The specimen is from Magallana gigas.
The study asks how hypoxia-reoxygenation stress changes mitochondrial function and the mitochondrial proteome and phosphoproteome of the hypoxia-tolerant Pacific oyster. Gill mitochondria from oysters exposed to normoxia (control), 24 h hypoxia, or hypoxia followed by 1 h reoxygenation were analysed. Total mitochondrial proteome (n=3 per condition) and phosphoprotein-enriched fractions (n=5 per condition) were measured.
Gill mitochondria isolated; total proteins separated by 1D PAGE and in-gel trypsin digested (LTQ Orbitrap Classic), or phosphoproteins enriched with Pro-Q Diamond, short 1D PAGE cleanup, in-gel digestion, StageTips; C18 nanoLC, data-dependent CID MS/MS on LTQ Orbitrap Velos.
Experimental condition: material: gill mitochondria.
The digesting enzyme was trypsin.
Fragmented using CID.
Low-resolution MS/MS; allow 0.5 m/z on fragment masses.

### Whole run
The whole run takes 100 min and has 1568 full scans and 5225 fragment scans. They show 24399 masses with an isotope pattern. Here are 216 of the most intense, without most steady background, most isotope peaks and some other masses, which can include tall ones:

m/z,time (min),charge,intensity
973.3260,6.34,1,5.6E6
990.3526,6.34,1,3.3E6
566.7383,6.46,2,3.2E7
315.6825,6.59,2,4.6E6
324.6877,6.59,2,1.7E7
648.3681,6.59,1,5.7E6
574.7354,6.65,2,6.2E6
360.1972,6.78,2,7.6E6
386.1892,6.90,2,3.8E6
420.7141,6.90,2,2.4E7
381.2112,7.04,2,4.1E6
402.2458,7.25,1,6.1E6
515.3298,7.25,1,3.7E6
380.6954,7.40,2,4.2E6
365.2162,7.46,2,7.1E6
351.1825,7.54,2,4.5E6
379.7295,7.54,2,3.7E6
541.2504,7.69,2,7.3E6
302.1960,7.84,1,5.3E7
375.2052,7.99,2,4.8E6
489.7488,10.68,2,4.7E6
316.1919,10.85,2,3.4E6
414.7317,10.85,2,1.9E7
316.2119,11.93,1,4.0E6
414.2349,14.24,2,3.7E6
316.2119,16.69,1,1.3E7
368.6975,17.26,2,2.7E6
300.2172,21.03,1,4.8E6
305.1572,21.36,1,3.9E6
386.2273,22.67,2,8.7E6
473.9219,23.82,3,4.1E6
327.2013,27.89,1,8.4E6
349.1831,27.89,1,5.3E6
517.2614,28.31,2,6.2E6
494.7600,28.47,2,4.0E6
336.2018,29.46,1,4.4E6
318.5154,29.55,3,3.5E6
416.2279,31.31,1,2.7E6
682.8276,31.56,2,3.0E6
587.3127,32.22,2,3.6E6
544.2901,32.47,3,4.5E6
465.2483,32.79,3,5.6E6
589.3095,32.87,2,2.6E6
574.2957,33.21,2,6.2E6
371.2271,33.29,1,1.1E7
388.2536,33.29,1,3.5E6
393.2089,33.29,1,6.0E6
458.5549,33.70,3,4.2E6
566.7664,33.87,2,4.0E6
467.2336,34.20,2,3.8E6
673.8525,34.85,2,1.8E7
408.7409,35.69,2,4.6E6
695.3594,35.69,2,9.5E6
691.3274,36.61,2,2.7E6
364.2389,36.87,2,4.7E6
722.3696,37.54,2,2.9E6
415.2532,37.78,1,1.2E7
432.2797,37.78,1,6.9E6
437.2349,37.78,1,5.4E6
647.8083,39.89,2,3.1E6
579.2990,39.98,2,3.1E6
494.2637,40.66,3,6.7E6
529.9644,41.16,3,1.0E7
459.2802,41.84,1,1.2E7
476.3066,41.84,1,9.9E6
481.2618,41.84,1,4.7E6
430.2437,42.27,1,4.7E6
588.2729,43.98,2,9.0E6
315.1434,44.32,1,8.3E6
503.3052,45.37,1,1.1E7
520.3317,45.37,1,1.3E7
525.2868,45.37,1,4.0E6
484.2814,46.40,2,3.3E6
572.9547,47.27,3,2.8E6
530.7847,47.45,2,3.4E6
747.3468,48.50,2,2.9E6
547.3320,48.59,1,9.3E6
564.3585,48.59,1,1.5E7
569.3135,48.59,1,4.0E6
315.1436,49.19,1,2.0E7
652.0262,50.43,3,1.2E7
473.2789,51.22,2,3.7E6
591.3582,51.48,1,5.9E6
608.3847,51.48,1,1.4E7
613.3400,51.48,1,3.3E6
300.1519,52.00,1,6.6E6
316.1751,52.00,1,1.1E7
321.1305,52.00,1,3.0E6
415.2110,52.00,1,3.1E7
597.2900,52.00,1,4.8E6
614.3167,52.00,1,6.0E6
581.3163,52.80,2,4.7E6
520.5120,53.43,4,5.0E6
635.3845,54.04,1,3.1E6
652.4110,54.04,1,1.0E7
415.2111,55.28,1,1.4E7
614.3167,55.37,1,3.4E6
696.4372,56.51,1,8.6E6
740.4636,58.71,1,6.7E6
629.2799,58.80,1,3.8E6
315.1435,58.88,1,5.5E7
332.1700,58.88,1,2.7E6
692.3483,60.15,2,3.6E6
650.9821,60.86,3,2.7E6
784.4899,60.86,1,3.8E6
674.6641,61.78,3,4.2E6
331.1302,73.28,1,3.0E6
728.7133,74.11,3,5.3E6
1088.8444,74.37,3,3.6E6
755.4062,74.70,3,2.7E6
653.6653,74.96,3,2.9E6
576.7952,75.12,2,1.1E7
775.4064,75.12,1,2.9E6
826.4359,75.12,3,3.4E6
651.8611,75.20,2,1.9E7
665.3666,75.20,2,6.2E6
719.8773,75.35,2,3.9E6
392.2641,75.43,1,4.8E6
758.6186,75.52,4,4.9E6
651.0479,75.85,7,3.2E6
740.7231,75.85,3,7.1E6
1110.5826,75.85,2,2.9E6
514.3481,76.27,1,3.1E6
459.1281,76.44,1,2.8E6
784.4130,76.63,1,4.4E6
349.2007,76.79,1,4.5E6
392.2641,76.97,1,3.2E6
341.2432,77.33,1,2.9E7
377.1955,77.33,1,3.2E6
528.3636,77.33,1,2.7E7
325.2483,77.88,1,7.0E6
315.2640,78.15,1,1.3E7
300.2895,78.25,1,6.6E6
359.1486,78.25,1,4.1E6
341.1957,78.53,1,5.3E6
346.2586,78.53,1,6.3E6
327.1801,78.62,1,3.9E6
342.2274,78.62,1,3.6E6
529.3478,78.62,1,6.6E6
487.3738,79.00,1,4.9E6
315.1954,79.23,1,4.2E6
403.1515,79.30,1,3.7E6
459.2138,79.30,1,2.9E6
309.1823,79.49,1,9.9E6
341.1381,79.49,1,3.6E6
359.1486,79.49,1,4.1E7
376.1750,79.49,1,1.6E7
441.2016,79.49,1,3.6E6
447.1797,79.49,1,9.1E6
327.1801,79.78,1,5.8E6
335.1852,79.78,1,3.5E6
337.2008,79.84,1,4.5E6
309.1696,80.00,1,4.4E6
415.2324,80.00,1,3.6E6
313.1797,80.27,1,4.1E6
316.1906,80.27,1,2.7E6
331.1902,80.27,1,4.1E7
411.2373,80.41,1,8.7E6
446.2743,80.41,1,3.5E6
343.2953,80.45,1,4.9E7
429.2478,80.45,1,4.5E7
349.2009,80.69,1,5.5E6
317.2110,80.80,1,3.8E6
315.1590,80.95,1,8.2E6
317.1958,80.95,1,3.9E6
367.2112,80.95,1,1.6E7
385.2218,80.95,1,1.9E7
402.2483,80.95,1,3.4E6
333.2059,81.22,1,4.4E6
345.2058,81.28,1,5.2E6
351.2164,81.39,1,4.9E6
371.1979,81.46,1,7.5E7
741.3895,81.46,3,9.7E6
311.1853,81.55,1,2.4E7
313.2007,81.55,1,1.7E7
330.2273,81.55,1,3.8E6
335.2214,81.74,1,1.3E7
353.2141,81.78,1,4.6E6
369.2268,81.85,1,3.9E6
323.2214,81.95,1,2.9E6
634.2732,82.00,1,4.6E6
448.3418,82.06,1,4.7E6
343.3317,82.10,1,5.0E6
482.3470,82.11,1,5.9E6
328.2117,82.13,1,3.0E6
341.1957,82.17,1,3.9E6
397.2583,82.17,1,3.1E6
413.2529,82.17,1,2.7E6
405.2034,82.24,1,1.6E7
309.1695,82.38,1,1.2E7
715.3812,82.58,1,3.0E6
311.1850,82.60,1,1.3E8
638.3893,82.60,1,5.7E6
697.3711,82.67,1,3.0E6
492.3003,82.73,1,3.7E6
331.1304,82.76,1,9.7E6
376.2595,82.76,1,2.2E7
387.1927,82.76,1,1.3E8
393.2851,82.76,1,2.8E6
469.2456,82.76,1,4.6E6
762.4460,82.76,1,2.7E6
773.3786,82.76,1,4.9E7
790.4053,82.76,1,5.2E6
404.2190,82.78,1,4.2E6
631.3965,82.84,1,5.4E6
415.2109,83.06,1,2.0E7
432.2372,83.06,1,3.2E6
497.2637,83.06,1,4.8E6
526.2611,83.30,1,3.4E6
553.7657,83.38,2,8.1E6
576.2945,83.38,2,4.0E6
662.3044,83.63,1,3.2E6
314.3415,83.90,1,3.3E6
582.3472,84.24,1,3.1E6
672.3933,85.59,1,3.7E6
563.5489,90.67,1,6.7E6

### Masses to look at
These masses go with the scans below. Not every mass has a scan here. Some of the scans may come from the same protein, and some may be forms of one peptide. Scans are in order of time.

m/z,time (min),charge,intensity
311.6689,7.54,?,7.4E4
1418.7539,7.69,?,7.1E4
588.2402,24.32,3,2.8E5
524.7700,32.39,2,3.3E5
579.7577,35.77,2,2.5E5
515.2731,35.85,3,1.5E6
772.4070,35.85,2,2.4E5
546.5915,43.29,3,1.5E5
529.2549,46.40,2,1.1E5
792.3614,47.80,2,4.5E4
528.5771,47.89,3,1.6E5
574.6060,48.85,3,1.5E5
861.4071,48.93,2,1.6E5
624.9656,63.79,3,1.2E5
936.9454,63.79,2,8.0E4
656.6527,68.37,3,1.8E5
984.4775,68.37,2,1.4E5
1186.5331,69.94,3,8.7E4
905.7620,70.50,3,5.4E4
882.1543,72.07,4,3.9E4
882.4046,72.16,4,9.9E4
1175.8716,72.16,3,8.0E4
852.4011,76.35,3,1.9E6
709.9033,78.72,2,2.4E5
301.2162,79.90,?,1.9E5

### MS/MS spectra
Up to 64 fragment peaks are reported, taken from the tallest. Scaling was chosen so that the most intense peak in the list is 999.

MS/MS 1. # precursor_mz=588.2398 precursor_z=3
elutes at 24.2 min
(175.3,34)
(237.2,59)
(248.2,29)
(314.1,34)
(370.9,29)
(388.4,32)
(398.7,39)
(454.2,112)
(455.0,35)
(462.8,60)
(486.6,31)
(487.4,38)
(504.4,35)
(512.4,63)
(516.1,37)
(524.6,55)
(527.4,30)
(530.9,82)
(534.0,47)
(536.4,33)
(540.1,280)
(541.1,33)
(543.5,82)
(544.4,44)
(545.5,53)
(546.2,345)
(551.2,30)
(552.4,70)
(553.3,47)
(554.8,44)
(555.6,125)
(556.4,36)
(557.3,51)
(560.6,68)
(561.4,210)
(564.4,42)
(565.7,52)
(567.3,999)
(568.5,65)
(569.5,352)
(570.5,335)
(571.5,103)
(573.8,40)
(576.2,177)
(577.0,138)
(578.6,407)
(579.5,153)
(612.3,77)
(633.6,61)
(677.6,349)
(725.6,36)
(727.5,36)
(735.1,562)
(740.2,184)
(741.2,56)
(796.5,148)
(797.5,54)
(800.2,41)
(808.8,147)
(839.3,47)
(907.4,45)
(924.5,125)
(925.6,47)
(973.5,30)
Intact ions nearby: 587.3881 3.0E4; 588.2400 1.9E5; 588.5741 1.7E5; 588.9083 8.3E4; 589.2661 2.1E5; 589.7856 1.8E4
Leading candidate: M[Oxidation]M[Oxidation]DSDQVQYEHGYK, probability 99%
Source protein: Transmembrane 9 superfamily member (A0A8W8J331, Magallana gigas)
Peak identities: y4+ (504.4), y6+ (796.5), y7+ (924.5), y7++ (462.8), y8++ (512.4), y9++ (576.2), y11++ (677.6), y12++ (735.1), b5+ (612.3), b6+ (740.2), b7+ (839.3), b12++ (727.5), y7-H2O++ or y7-NH3++ (454.2), y13++ or b13++ (808.8), b6+ isotope (741.2), y6+ isotope (797.5), y7+ isotope (925.6)

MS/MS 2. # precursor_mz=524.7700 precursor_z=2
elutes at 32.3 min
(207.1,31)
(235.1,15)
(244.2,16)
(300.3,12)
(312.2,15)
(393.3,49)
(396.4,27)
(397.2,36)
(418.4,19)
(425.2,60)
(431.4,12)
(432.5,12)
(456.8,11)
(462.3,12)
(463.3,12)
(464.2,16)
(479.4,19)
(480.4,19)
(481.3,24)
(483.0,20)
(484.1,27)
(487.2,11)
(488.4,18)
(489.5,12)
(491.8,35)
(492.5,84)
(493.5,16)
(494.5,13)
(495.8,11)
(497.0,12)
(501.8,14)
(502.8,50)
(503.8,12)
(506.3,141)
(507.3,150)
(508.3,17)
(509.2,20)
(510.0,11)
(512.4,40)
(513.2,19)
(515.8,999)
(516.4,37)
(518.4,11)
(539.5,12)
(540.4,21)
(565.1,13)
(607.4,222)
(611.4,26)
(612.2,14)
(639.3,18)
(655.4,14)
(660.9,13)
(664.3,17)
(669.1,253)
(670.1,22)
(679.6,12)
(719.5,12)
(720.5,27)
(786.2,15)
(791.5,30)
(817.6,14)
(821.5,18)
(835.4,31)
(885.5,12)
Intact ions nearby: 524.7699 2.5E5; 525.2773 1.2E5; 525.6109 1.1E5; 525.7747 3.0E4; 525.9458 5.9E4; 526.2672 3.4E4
Leading candidate: QEALDVM[Oxidation]VK, probability 99%
Source protein: Propionyl-CoA carboxylase alpha chain, mitochondrial (A0A8W8IXM5, Magallana gigas)
Peak identities: y3+ (393.3), y5+ (607.4), y6+ (720.5), y7+ (791.5), y7++ (396.4), b4-NH3+ (425.2), b5-NH3+ (540.4), prec-H2O++ (515.8)

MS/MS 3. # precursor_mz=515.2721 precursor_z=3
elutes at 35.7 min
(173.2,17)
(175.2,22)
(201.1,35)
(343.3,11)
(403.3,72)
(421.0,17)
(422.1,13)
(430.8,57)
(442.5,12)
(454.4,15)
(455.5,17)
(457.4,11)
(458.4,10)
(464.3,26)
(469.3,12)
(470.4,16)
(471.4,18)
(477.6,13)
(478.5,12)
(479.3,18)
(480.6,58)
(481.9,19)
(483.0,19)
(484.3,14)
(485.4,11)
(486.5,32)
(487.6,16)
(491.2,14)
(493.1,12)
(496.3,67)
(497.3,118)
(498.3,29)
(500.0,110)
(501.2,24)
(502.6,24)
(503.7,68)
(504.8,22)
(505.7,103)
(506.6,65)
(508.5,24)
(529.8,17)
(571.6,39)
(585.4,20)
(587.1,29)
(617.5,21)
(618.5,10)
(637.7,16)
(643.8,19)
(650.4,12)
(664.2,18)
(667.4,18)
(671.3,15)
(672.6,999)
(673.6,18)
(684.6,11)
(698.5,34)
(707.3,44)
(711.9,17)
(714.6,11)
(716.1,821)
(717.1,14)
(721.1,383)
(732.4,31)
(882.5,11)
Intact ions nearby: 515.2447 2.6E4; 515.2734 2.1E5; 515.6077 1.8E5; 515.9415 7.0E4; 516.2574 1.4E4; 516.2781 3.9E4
Leading candidate: LSGNNVVKDVDVER, probability 99%
Source protein: Sushi, von Willebrand factor type A, EGF and pentraxin domain-containing protein 1 (A0A8W8JQB4, Magallana gigas)
Peak identities: y1+ (175.2), y3+ (403.3), y5+ (617.5), y6+ (732.4), y7++ (430.8), y8++ (480.6), y10++ (587.1), y12++ (672.6), y13++ (716.1), b2+ (201.1), b6+ (585.4), b9++ (464.3), b11++ (571.6), b10-NH3++ (505.7), y5+ isotope (618.5)

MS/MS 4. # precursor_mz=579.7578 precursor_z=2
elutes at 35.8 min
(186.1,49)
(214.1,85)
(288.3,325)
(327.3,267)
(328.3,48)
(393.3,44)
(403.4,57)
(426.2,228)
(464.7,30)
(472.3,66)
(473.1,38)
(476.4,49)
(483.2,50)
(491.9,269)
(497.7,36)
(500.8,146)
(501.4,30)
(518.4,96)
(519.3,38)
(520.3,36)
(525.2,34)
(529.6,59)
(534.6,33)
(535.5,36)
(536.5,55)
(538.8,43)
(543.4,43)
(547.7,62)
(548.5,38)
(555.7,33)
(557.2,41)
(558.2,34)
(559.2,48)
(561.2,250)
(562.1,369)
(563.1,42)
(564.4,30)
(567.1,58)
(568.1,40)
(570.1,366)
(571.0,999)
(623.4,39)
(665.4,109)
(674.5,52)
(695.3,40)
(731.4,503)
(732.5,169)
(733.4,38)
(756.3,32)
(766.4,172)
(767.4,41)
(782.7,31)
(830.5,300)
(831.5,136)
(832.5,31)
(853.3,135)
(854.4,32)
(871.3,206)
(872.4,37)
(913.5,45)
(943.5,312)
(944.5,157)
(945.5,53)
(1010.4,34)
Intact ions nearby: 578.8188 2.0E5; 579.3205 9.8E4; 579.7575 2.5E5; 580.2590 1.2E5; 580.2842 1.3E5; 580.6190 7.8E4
Leading candidate: TGSM[Oxidation]TFDDLR, probability 99%
Source protein: NADPH oxidase 5 (CGI_10004930, K1R0W6, Magallana gigas)
Peak identities: y2+ (288.3), y3+ (403.4), y4+ (518.4), y5+ (665.4), y6+ (766.4), y7+ (913.5), y8++ (500.8), b4+ (393.3), b7+ (756.3), b8+ (871.3), y8-H2O++ (491.9), b6-H2O+ (623.4), b8-H2O+ (853.3), prec-H2O++ (571.0), y4+ isotope (519.3), y6+ isotope (767.4), b8-H2O+ isotope (854.4), b8+ isotope (872.4)

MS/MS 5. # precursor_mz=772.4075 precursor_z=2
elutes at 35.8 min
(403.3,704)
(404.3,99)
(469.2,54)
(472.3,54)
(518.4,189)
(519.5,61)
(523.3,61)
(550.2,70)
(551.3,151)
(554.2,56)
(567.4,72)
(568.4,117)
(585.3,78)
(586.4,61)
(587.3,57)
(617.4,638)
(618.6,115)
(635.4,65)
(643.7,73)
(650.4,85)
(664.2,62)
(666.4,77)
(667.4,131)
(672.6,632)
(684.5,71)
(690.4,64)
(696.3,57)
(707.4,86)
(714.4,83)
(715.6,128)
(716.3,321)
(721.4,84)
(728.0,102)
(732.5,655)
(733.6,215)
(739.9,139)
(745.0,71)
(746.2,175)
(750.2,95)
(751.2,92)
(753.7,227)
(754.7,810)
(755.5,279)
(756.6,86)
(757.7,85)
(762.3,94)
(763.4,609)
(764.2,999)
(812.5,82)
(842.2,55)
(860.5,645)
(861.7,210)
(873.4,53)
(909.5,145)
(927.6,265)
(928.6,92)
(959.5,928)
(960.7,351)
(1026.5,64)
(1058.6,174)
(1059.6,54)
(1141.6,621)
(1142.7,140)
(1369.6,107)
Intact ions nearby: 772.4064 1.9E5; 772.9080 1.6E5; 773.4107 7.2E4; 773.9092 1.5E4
The same neutral mass as scan 3, in a different charge state and at about the same time. Shared peaks include that scan's b6+, y3+, y5+, y6+, y12++ and y13++.
Leading candidate: LSGNNVVKDVDVER, probability 99%
Source protein: Sushi, von Willebrand factor type A, EGF and pentraxin domain-containing protein 1 (A0A8W8JQB4, Magallana gigas)
Peak identities: y3+ (403.3), y4+ (518.4), y5+ (617.4), y6+ (732.5), y7+ (860.5), y8+ (959.5), y9+ (1058.6), y12++ (672.6), y13++ (716.3), b6+ (585.3), b7+ (684.5), b8+ (812.5), b9+ (927.6), b11+ (1141.6), y6-H2O+ (714.4), b5-NH3+ (469.2), b6-H2O+ (567.4), b6-NH3+ (568.4), b7-H2O+ (666.4), b7-NH3+ (667.4), b9-H2O+ (909.5), prec-H2O++ (763.4), y3+ isotope (404.3), y4+ isotope (519.5), y5+ isotope (618.6), y6+ isotope (733.6), y7+ isotope (861.7), b9+ isotope (928.6), y8+ isotope (960.7), y9+ isotope (1059.6), b11+ isotope (1142.7)

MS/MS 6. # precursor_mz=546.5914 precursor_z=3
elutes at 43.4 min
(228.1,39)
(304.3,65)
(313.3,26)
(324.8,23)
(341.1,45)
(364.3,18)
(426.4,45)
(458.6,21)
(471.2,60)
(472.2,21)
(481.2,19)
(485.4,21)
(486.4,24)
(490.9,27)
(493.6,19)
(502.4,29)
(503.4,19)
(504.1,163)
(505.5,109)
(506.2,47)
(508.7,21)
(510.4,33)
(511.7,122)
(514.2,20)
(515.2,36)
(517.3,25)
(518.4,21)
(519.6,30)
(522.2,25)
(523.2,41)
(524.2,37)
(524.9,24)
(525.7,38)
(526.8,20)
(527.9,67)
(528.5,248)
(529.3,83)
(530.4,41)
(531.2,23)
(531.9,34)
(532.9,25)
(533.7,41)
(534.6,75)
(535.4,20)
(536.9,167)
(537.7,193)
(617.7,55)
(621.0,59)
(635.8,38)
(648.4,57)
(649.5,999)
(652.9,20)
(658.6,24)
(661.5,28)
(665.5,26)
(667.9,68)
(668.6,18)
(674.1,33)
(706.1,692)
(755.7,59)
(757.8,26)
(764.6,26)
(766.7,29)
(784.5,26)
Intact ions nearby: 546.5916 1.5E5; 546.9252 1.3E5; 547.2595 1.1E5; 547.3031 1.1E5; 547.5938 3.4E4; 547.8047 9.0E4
Leading candidate: AGVLGM[Oxidation]LEEM[Oxidation]RDER, probability 99%
Source protein: Myosin heavy chain, striated muscle (CGI_10025109, K1QRU8, Magallana gigas)
Peak identities: y10++ (649.5), y11++ (706.1), y12+++ (504.1), b3+ (228.1), b4+ (341.1)

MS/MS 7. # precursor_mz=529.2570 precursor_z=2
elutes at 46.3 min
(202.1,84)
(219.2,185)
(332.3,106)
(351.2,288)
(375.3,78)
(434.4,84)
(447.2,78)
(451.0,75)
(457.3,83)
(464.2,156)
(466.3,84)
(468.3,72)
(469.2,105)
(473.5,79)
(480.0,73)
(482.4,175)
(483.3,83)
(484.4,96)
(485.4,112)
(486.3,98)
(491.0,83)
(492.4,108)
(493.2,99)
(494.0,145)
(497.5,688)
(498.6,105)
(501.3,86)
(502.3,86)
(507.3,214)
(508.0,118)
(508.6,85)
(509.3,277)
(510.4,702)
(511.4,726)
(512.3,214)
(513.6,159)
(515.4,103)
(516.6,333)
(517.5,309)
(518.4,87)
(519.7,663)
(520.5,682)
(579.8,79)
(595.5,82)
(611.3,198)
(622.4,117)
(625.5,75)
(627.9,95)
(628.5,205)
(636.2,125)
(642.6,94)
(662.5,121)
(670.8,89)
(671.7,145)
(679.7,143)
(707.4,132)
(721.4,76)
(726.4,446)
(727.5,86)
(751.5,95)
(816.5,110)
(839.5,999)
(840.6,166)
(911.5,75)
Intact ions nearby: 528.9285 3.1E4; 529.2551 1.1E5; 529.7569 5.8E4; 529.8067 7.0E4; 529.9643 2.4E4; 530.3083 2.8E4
Leading candidate: AM[Oxidation]LDFIGM[Oxidation]K, probability 99%
Source protein: Glycine cleavage system P protein (A0A8W8JE63, Magallana gigas)
Peak identities: y3+ (351.2), y4+ (464.2), y5+ (611.3), y6+ (726.4), y7+ (839.5), y8++ (494.0), b2+ (219.2), b3+ (332.3), b6+ (707.4), b8+ (911.5), prec-H2O++ (520.5), y6+ isotope (727.5), y7+ isotope (840.6)

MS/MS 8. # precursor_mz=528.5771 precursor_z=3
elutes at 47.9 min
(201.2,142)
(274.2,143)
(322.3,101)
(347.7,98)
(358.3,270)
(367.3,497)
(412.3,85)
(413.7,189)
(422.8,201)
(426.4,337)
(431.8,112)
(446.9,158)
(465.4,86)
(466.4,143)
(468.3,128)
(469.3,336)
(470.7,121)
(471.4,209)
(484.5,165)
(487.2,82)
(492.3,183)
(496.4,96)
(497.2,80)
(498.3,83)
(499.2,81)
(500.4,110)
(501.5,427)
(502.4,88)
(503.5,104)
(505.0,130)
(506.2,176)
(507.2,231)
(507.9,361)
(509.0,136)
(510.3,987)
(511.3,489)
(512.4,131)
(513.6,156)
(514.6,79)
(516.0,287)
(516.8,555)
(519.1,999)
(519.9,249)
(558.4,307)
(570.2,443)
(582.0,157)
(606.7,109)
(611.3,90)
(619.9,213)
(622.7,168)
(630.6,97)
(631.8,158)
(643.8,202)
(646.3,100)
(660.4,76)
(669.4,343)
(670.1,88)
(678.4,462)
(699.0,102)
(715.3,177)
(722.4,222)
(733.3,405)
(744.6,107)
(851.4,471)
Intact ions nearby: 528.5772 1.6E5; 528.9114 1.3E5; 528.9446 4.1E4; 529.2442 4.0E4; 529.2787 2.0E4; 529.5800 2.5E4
Leading candidate: DIVHSGLEYTM[Oxidation]M[Oxidation]R, probability 99%
Source protein: glutamate dehydrogenase [NAD(P)(+)] (CGI_10017227, K1QRQ2, Magallana gigas)
Peak identities: y2+ (322.3), y3+ (469.3), y4+ (570.2), y5+ (733.3), y5++ (367.3), y6++ (431.8), y8++ (516.8), y11++ (678.4), b7+ (722.4), b8+ (851.4), b8++ (426.4), b9++ (507.9), b10++ (558.4), b11++ (631.8), y5-H2O+ (715.3), a2+ (201.2)

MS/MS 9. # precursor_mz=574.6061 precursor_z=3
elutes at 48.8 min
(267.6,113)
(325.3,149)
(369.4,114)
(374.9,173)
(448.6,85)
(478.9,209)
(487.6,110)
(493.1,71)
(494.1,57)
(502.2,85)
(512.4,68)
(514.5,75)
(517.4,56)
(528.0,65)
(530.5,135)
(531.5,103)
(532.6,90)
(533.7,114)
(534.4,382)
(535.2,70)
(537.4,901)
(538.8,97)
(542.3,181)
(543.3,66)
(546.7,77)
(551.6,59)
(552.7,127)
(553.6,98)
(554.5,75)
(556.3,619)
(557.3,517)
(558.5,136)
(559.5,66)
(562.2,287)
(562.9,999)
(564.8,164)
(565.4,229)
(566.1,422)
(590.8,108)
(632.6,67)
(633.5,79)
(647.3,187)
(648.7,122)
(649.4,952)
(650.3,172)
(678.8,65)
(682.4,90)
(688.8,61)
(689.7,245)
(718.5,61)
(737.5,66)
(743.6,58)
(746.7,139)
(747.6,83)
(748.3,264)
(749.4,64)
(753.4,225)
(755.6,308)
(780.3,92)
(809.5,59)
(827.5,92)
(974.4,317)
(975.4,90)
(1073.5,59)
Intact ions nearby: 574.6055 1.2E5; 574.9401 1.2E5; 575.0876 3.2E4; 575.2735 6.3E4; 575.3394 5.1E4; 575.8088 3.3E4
Leading candidate: VIEEAPSTFVDPDM[Oxidation]R, probability 90%
Source protein: Propionyl-CoA carboxylase alpha chain, mitochondrial (A0A8W8IXM5, Magallana gigas)
Peak identities: y4+ (534.4), y4++ (267.6), y5+ (649.4), y6+ (748.3), y6++ (374.9), y7++ (448.6), y10++ (590.8), y13++ (755.6), b8+ (827.5), b9+ (974.4), b9++ (487.6), b10+ (1073.5), b10++ (537.4), b8-H2O+ (809.5), b9-H2O++ (478.9), b5+ or y9++ (542.3), y4+ isotope (535.2), y5+ isotope (650.3), y6+ isotope (749.4), b9+ isotope (975.4)

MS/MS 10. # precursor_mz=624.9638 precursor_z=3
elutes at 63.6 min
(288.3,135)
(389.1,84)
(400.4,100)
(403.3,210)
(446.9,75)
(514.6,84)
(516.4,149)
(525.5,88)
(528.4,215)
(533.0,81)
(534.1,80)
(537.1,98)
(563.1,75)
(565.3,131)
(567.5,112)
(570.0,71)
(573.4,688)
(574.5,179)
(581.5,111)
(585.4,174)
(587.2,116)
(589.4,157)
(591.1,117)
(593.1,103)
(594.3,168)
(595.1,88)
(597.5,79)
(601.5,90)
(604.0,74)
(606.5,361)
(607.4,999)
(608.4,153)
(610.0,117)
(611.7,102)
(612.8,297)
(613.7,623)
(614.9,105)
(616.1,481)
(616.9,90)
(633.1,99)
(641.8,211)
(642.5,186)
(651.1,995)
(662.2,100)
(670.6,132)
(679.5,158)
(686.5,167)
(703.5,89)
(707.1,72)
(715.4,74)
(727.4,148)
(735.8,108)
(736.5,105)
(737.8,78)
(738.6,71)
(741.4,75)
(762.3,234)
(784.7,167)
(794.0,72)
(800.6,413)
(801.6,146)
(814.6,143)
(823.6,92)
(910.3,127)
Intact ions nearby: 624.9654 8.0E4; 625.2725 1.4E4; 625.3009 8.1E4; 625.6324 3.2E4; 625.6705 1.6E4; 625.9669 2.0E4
Leading candidate: NIM[Oxidation]DTAM[Oxidation]TYNLGLDLR, probability 99%
Source protein: glutamate dehydrogenase [NAD(P)(+)] (CGI_10017227, K1QRQ2, Magallana gigas)
Peak identities: y2+ (288.3), y3+ (403.3), y4+ (516.4), y5+ (573.4), y6+ (686.5), y7+ (800.6), y9++ (533.0), y10++ (606.5), y14++ (823.6), b10++ (594.3), b11++ (651.1), b12++ (679.5), y10-H2O++ (597.5), b8-H2O++ (446.9), b10-H2O++ (585.4), y5+ isotope (574.5), y7+ isotope (801.6)

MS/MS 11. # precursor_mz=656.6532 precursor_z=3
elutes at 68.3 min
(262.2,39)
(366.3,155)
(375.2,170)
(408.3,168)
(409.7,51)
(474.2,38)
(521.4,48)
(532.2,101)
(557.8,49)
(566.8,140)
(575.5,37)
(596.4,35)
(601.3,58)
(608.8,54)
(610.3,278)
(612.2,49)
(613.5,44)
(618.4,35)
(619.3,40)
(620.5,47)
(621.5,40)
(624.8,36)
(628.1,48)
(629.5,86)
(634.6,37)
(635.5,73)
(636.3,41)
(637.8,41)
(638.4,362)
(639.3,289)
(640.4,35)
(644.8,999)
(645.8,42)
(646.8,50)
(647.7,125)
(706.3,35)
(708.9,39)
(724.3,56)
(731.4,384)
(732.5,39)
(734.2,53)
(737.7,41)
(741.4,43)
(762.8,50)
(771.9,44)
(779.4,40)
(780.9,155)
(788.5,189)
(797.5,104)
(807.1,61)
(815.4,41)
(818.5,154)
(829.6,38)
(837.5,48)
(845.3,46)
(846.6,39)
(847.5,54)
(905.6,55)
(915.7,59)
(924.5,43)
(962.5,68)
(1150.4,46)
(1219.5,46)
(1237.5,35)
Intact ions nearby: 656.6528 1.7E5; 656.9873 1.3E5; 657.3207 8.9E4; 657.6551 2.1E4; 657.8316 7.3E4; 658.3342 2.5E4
Leading candidate: M[Oxidation]NIPFDLDTSSPLINM[Oxidation]K, probability 99%
Source protein: Propionyl-CoA carboxylase alpha chain, mitochondrial (A0A8W8IXM5, Magallana gigas)
Peak identities: y3+ (408.3), y4+ (521.4), y6+ (731.4), y6++ (366.3), y7+ (818.5), y8+ (905.6), y14++ (797.5), b2+ (262.2), b3+ (375.2), b7+ (847.5), b8+ (962.5), b9++ (532.2), b14++ (780.9), y14-H2O++ (788.5), b10-H2O++ (566.8), b11-H2O+ (1219.5), b11-H2O++ (610.3), y6+ isotope (732.5)

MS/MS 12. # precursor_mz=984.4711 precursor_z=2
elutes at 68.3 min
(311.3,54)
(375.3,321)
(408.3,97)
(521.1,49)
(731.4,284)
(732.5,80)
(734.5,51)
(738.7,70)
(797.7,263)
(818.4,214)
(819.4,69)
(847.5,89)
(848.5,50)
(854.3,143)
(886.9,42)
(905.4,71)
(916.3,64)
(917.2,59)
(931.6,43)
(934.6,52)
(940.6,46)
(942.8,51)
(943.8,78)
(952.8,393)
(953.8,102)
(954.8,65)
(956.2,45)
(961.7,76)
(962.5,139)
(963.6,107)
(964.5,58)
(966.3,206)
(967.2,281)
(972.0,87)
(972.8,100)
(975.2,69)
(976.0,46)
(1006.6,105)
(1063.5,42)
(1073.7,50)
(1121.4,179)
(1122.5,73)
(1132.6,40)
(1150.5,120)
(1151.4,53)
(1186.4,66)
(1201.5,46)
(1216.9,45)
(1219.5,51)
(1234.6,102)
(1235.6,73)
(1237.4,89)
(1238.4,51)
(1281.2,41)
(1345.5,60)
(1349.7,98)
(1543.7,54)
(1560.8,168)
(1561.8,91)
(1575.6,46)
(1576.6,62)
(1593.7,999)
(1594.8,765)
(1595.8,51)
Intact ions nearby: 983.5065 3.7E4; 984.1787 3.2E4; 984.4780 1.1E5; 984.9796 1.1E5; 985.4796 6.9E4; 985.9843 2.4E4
Same neutral mass as scan 11, in a different charge state and at about the same time. Shared peaks include scan 11's b3+, b7+, b8+, y3+, y6+, y7+, y8+ and y14++.
Leading candidate: M[Oxidation]NIPFDLDTSSPLINM[Oxidation]K, probability 99%
Source protein: Propionyl-CoA carboxylase alpha chain, mitochondrial (A0A8W8IXM5, Magallana gigas)
Peak identities: y3+ (408.3), y6+ (731.4), y7+ (818.4), y8+ (905.4), y9+ (1006.6), y10+ (1121.4), y11+ (1234.6), y12+ (1349.7), y14+ (1593.7), y14++ (797.7), y15++ (854.3), b3+ (375.3), b6+ (734.5), b7+ (847.5), b8+ (962.5), b9+ (1063.5), b10+ (1150.5), b11+ (1237.4), b14+ (1560.8), b10-H2O+ (1132.6), b11-H2O+ (1219.5), b14-NH3+ (1543.7), y6+ isotope (732.5), b7+ isotope (848.5), b8+ isotope (963.6), b10+ isotope (1151.4), y11+ isotope (1235.6), b11+ isotope (1238.4), b14+ isotope (1561.8), y14+ isotope (1594.8)

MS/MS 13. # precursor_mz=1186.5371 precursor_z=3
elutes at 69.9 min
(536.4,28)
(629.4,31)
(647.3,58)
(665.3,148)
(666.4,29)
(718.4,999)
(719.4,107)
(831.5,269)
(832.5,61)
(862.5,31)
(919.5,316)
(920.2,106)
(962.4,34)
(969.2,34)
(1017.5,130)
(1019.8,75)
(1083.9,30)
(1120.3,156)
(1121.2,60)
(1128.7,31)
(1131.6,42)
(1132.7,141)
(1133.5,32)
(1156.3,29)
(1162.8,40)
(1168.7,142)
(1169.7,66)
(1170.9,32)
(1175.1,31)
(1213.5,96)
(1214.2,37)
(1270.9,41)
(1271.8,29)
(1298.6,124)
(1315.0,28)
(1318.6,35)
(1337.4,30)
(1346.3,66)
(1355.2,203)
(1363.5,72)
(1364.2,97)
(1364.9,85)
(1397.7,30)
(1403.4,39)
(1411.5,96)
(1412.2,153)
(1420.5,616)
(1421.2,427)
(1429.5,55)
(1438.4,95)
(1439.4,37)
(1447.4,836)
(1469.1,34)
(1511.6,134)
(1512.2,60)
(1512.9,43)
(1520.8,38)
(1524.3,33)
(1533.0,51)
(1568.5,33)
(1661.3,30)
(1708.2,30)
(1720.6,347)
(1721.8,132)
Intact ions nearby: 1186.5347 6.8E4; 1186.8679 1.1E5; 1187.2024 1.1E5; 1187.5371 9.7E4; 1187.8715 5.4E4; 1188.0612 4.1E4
Leading candidate: TSSFLEPAEGLGEDSTVNM[Oxidation]DNNSESVIPQGAW[Dioxidation]K, probability 35%
Source protein: a variant or close relative of NADH:ubiquinone reductase (H(+)-translocating) (Q9T7K4, Magallana gigas), if the peptide is right
Peak identities: y6+ (718.4), y7+ (831.5), y9+ (1017.5), y15++ (862.5), y16++ (919.5), y17++ (969.2), y20++ (1120.3), y22++ (1213.5), y24++ (1298.6), y25++ (1363.5), y27++ (1447.4), y28++ (1511.6), y29++ (1568.5), b5+ (536.4), b6+ (665.3), b9+ (962.4), b11+ (1132.7), b13+ (1318.6), b15+ (1520.8), b26++ (1364.2), b27++ (1420.5), y10-H2O+ (1128.7), y27-H2O++ (1438.4), b6-H2O+ (647.3), b26-H2O++ (1355.2), b29-H2O++ (1524.3), b6+ isotope (666.4), y6+ isotope (719.4), y7+ isotope (832.5), b11+ isotope (1133.5)

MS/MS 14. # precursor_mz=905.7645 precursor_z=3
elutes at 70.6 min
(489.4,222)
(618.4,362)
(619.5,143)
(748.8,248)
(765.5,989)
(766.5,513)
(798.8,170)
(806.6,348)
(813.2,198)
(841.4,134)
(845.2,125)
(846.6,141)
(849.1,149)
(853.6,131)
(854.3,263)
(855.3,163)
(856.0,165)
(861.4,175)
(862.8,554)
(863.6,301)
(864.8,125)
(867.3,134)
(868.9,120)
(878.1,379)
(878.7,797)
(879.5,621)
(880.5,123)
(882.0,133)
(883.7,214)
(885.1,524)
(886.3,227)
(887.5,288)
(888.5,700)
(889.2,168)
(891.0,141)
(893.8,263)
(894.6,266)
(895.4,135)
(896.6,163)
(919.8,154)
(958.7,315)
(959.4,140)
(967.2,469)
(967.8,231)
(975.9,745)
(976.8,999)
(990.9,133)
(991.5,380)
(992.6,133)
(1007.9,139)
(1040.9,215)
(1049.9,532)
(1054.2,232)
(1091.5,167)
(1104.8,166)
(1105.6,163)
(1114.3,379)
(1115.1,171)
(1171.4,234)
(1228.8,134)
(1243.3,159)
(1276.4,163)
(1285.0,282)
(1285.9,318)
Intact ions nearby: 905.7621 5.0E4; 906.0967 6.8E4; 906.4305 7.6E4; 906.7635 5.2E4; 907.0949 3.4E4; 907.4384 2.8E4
Leading candidate: KISQSGEDM[Oxidation]VEEM[Oxidation]DLIIFENDLK, probability 99%
Source protein: ATP synthase subunit d, mitochondrial (A0A8W8MI88, Magallana gigas)
Peak identities: y4+ (489.4), y5+ (618.4), y6+ (765.5), y7+ (878.7), y8+ (991.5), y9+ (1104.8), y13++ (813.2), b10+ (1091.5), b14++ (806.6), b16++ (919.8), b17++ (975.9), b18++ (1049.9), b19++ (1114.3), b20++ (1171.4), b17-H2O++ (967.2), b22-H2O++ (1276.4), y12++ or b13++ (748.8), y14++ or b15++ (862.8), b21++ or y21-H2O++ (1228.8), y5+ isotope (619.5), y6+ isotope (766.5)

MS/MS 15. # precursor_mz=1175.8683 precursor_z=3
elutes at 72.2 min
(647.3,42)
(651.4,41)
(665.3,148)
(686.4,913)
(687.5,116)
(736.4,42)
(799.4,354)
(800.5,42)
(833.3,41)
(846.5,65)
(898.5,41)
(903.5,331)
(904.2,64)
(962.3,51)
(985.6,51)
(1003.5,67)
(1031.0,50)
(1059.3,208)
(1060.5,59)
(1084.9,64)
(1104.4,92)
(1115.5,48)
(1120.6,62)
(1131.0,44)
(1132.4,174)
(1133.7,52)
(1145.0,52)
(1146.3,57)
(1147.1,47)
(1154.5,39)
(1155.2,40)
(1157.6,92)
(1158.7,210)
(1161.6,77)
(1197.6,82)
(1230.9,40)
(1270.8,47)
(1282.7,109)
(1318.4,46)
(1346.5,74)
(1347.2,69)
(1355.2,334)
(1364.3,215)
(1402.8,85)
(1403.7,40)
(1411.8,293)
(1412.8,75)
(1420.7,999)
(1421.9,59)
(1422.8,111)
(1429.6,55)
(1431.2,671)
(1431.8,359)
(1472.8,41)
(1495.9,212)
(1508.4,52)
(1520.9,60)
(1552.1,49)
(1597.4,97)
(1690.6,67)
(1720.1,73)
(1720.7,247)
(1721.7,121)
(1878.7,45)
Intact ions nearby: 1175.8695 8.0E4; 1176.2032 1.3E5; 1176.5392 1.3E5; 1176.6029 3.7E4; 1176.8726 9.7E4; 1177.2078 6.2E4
Leading candidate: TSSFLEPAEGLGEDSTVNM[Oxidation]DNNSESVIPQGAWK, probability 90%
Source protein: a variant or close relative of NADH:ubiquinone reductase (H(+)-translocating) (Q9T7K4, Magallana gigas)
Peak identities: y6+ (686.4), y7+ (799.4), y8+ (898.5), y9+ (985.6), y13+ (1429.6), y15++ (846.5), y16++ (903.5), y18++ (1003.5), y20++ (1104.4), y24++ (1282.7), y27++ (1431.2), y28++ (1495.9), y29++ (1552.1), b6+ (665.3), b8+ (833.3), b17+ (1720.7), b26++ (1364.3), b27++ (1420.7), b31++ (1597.4), b6-H2O+ (647.3), b26-H2O++ (1355.2), b27-H2O++ (1411.8), a12+ (1161.6), y22++ or b23-H2O++ (1197.6), y6+ isotope (687.5), y7+ isotope (800.5), b17+ isotope (1721.7)

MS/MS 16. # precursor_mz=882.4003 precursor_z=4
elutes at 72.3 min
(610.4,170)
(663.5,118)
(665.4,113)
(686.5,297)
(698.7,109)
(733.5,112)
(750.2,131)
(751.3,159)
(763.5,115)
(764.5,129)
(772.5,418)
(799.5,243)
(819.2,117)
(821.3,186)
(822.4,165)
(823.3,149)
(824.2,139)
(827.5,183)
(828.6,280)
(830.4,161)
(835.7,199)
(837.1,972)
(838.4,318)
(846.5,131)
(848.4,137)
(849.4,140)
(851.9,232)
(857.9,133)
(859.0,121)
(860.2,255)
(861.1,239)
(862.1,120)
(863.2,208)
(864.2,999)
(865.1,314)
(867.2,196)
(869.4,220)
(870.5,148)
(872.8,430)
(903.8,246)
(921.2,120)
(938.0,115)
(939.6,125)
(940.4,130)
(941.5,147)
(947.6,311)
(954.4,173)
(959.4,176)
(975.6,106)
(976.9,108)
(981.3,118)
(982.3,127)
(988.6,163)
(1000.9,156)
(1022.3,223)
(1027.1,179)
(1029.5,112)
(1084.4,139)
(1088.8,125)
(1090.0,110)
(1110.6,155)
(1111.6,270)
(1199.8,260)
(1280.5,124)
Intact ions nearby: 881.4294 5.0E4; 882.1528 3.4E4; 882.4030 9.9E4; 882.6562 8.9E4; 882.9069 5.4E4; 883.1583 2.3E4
Leading candidate: TSSFLEPAEGLGEDSTVN[Deamidated]M[Oxidation]DNNSESVIPQGAWK, probability 15%; TSSFLEPAEGLGEDSTVNM[Oxidation]DNN[Deamidated]SESVIPQGAWK, probability 10%; TSSFLEPAEGLGEDSTVNM[Oxidation]DN[Deamidated]NSESVIPQGAWK, probability 10%
Source protein: a variant or close relative of NADH:ubiquinone reductase (H(+)-translocating) (Q9T7K4, Magallana gigas), if the peptide is right
Peak identities for the first candidate: y6+ (686.5), y7+ (799.5), b6+ (665.4)

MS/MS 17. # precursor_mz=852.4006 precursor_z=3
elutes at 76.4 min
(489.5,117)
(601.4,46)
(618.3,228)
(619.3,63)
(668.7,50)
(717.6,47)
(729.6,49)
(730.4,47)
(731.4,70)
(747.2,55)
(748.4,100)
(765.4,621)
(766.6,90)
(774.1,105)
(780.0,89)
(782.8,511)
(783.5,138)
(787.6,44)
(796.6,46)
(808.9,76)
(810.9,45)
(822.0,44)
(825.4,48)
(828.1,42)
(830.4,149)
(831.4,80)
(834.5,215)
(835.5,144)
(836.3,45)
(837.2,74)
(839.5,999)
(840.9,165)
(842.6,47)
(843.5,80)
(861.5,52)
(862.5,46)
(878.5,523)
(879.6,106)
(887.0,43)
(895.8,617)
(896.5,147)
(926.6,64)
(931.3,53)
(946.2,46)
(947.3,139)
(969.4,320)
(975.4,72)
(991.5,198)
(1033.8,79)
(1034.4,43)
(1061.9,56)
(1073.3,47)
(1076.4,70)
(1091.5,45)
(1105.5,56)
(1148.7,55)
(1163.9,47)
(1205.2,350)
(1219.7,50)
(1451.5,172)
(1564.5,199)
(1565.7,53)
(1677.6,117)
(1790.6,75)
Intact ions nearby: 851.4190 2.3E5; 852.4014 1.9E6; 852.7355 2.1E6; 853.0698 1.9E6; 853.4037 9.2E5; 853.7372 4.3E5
Against scan 14, this peptide measures about 160.09 Da lighter. Recurring here: that scan's y4+, y5+, y6+, y7+ and y8+. Shifted by that mass, divided by the ion's charge: that scan's b16++ to 839.5 (b15++ here), b17++ to 895.8 (b16++ here), b18++ to 969.4 (b17++ here).
Leading candidate: ISQSGEDMVEEMDLIIFENDLK, probability 99%
Source protein: ATP synthase subunit d, mitochondrial (A0A8W8MI88, Magallana gigas)
Peak identities: y4+ (489.5), y5+ (618.3), y6+ (765.4), y7+ (878.5), y8+ (991.5), y10+ (1219.7), b9+ (947.3), b10+ (1076.4), b12++ (668.7), b13+ (1451.5), b14+ (1564.5), b14++ (782.8), b15+ (1677.6), b15++ (839.5), b16+ (1790.6), b16++ (895.8), b17++ (969.4), b20++ (1148.7), b21++ (1205.2), y6-NH3+ (748.4), y7-NH3+ (861.5), y12-H2O++ (731.4), b14-H2O++ (774.1), b16-H2O++ (887.0), b15-H2O++ or b8-H2O+ (830.4), y5+ isotope (619.3), y7+ isotope (879.6)

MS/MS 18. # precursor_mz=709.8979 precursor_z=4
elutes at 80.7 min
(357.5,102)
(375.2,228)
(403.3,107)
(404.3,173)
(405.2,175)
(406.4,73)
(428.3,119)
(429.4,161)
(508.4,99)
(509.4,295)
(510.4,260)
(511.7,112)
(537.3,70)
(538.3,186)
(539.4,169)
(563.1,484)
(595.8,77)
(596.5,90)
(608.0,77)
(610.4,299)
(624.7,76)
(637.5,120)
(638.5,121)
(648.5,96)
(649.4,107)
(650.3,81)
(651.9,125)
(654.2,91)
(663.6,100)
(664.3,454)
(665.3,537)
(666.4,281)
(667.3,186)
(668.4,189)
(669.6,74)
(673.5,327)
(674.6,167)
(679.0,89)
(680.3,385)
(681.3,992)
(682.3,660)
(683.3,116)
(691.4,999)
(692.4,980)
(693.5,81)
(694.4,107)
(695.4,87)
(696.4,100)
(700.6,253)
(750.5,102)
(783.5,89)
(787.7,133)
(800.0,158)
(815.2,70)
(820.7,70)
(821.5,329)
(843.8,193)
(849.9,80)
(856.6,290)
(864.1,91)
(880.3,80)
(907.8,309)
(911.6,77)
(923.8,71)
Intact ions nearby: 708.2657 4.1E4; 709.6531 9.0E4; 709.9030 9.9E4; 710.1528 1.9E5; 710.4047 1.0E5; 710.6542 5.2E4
Leading candidate: VVAVIGAVVDVQFDDALPQILNALEVK with an M+1 precursor, probability 75%
Source protein: ATP synthase subunit beta (A0A8W8M9U1, Magallana gigas), if the peptide is right
Peak identities: y3+ (375.2), y6+ (673.5), y10++ (563.1), y15++ (843.8), y16++ (907.8), b7+ (610.4), b10+ (923.8), b13++ (649.4), b16++ (800.0), b17++ (856.6), b8-H2O+ (691.4), y6+ isotope (674.6)

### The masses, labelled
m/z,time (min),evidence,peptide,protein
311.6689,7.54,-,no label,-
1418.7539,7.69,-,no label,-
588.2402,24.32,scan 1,M[Oxidation]M[Oxidation]DSDQVQYEHGYK,Transmembrane 9 superfamily member (A0A8W8J331)
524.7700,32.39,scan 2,QEALDVM[Oxidation]VK,"Propionyl-CoA carboxylase alpha chain, mitochondrial (A0A8W8IXM5)"
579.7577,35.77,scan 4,TGSM[Oxidation]TFDDLR,NADPH oxidase 5 (K1R0W6)
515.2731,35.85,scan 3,LSGNNVVKDVDVER,"Sushi, von Willebrand factor type A, EGF and pentraxin domain-containing protein 1 (A0A8W8JQB4)"
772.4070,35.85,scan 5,LSGNNVVKDVDVER,"Sushi, von Willebrand factor type A, EGF and pentraxin domain-containing protein 1 (A0A8W8JQB4)"
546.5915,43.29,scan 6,AGVLGM[Oxidation]LEEM[Oxidation]RDER,"Myosin heavy chain, striated muscle (K1QRU8)"
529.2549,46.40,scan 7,AM[Oxidation]LDFIGM[Oxidation]K,Glycine cleavage system P protein (A0A8W8JE63)
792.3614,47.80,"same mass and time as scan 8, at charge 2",DIVHSGLEYTM[Oxidation]M[Oxidation]R,glutamate dehydrogenase [NAD(P)(+)] (K1QRQ2)
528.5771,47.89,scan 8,DIVHSGLEYTM[Oxidation]M[Oxidation]R,glutamate dehydrogenase [NAD(P)(+)] (K1QRQ2)
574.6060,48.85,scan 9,VIEEAPSTFVDPDM[Oxidation]R,"Propionyl-CoA carboxylase alpha chain, mitochondrial (A0A8W8IXM5)"
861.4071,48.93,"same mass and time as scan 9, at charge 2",VIEEAPSTFVDPDM[Oxidation]R,"Propionyl-CoA carboxylase alpha chain, mitochondrial (A0A8W8IXM5)"
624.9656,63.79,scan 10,NIM[Oxidation]DTAM[Oxidation]TYNLGLDLR,glutamate dehydrogenase [NAD(P)(+)] (K1QRQ2)
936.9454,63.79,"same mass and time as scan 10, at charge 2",NIM[Oxidation]DTAM[Oxidation]TYNLGLDLR,glutamate dehydrogenase [NAD(P)(+)] (K1QRQ2)
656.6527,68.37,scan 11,M[Oxidation]NIPFDLDTSSPLINM[Oxidation]K,"Propionyl-CoA carboxylase alpha chain, mitochondrial (A0A8W8IXM5)"
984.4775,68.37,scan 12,M[Oxidation]NIPFDLDTSSPLINM[Oxidation]K,"Propionyl-CoA carboxylase alpha chain, mitochondrial (A0A8W8IXM5)"
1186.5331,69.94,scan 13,TSSFLEPAEGLGEDSTVNM[Oxidation]DNNSESVIPQGAW[Dioxidation]K (only a guess),"a variant or close relative of NADH:ubiquinone reductase (H(+)-translocating) (Q9T7K4), if the peptide is right"
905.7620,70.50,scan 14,KISQSGEDM[Oxidation]VEEM[Oxidation]DLIIFENDLK,"ATP synthase subunit d, mitochondrial (A0A8W8MI88)"
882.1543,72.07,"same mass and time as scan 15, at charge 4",TSSFLEPAEGLGEDSTVNM[Oxidation]DNNSESVIPQGAWK,a variant or close relative of NADH:ubiquinone reductase (H(+)-translocating) (Q9T7K4)
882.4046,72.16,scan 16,TSSFLEPAEGLGEDSTVN[Deamidated]M[Oxidation]DNNSESVIPQGAWK (only a guess),"a variant or close relative of NADH:ubiquinone reductase (H(+)-translocating) (Q9T7K4), if the peptide is right"
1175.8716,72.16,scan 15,TSSFLEPAEGLGEDSTVNM[Oxidation]DNNSESVIPQGAWK,a variant or close relative of NADH:ubiquinone reductase (H(+)-translocating) (Q9T7K4)
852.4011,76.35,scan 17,ISQSGEDMVEEMDLIIFENDLK,"ATP synthase subunit d, mitochondrial (A0A8W8MI88)"
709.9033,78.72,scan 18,VVAVIGAVVDVQFDDALPQILNALEVK with an M+1 precursor (uncertain),"ATP synthase subunit beta (A0A8W8M9U1), if the peptide is right"
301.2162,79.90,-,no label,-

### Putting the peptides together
- Scans 2, 9, 11 and 12: 3 peptides of Propionyl-CoA carboxylase alpha chain, mitochondrial (A0A8W8IXM5, Magallana gigas). These scans cover residues 292-306, 453-461 and 583-599 of its 721 residues.
- Scans 8 and 10: 2 peptides of glutamate dehydrogenase [NAD(P)(+)] (CGI_10017227, K1QRQ2, Magallana gigas). These scans cover residues 488-500 and 504-519 of its 542 residues.
- Scans 14 and 17: 2 peptides of ATP synthase subunit d, mitochondrial (A0A8W8MI88, Magallana gigas). These scans cover residues 120-142 of its 245 residues.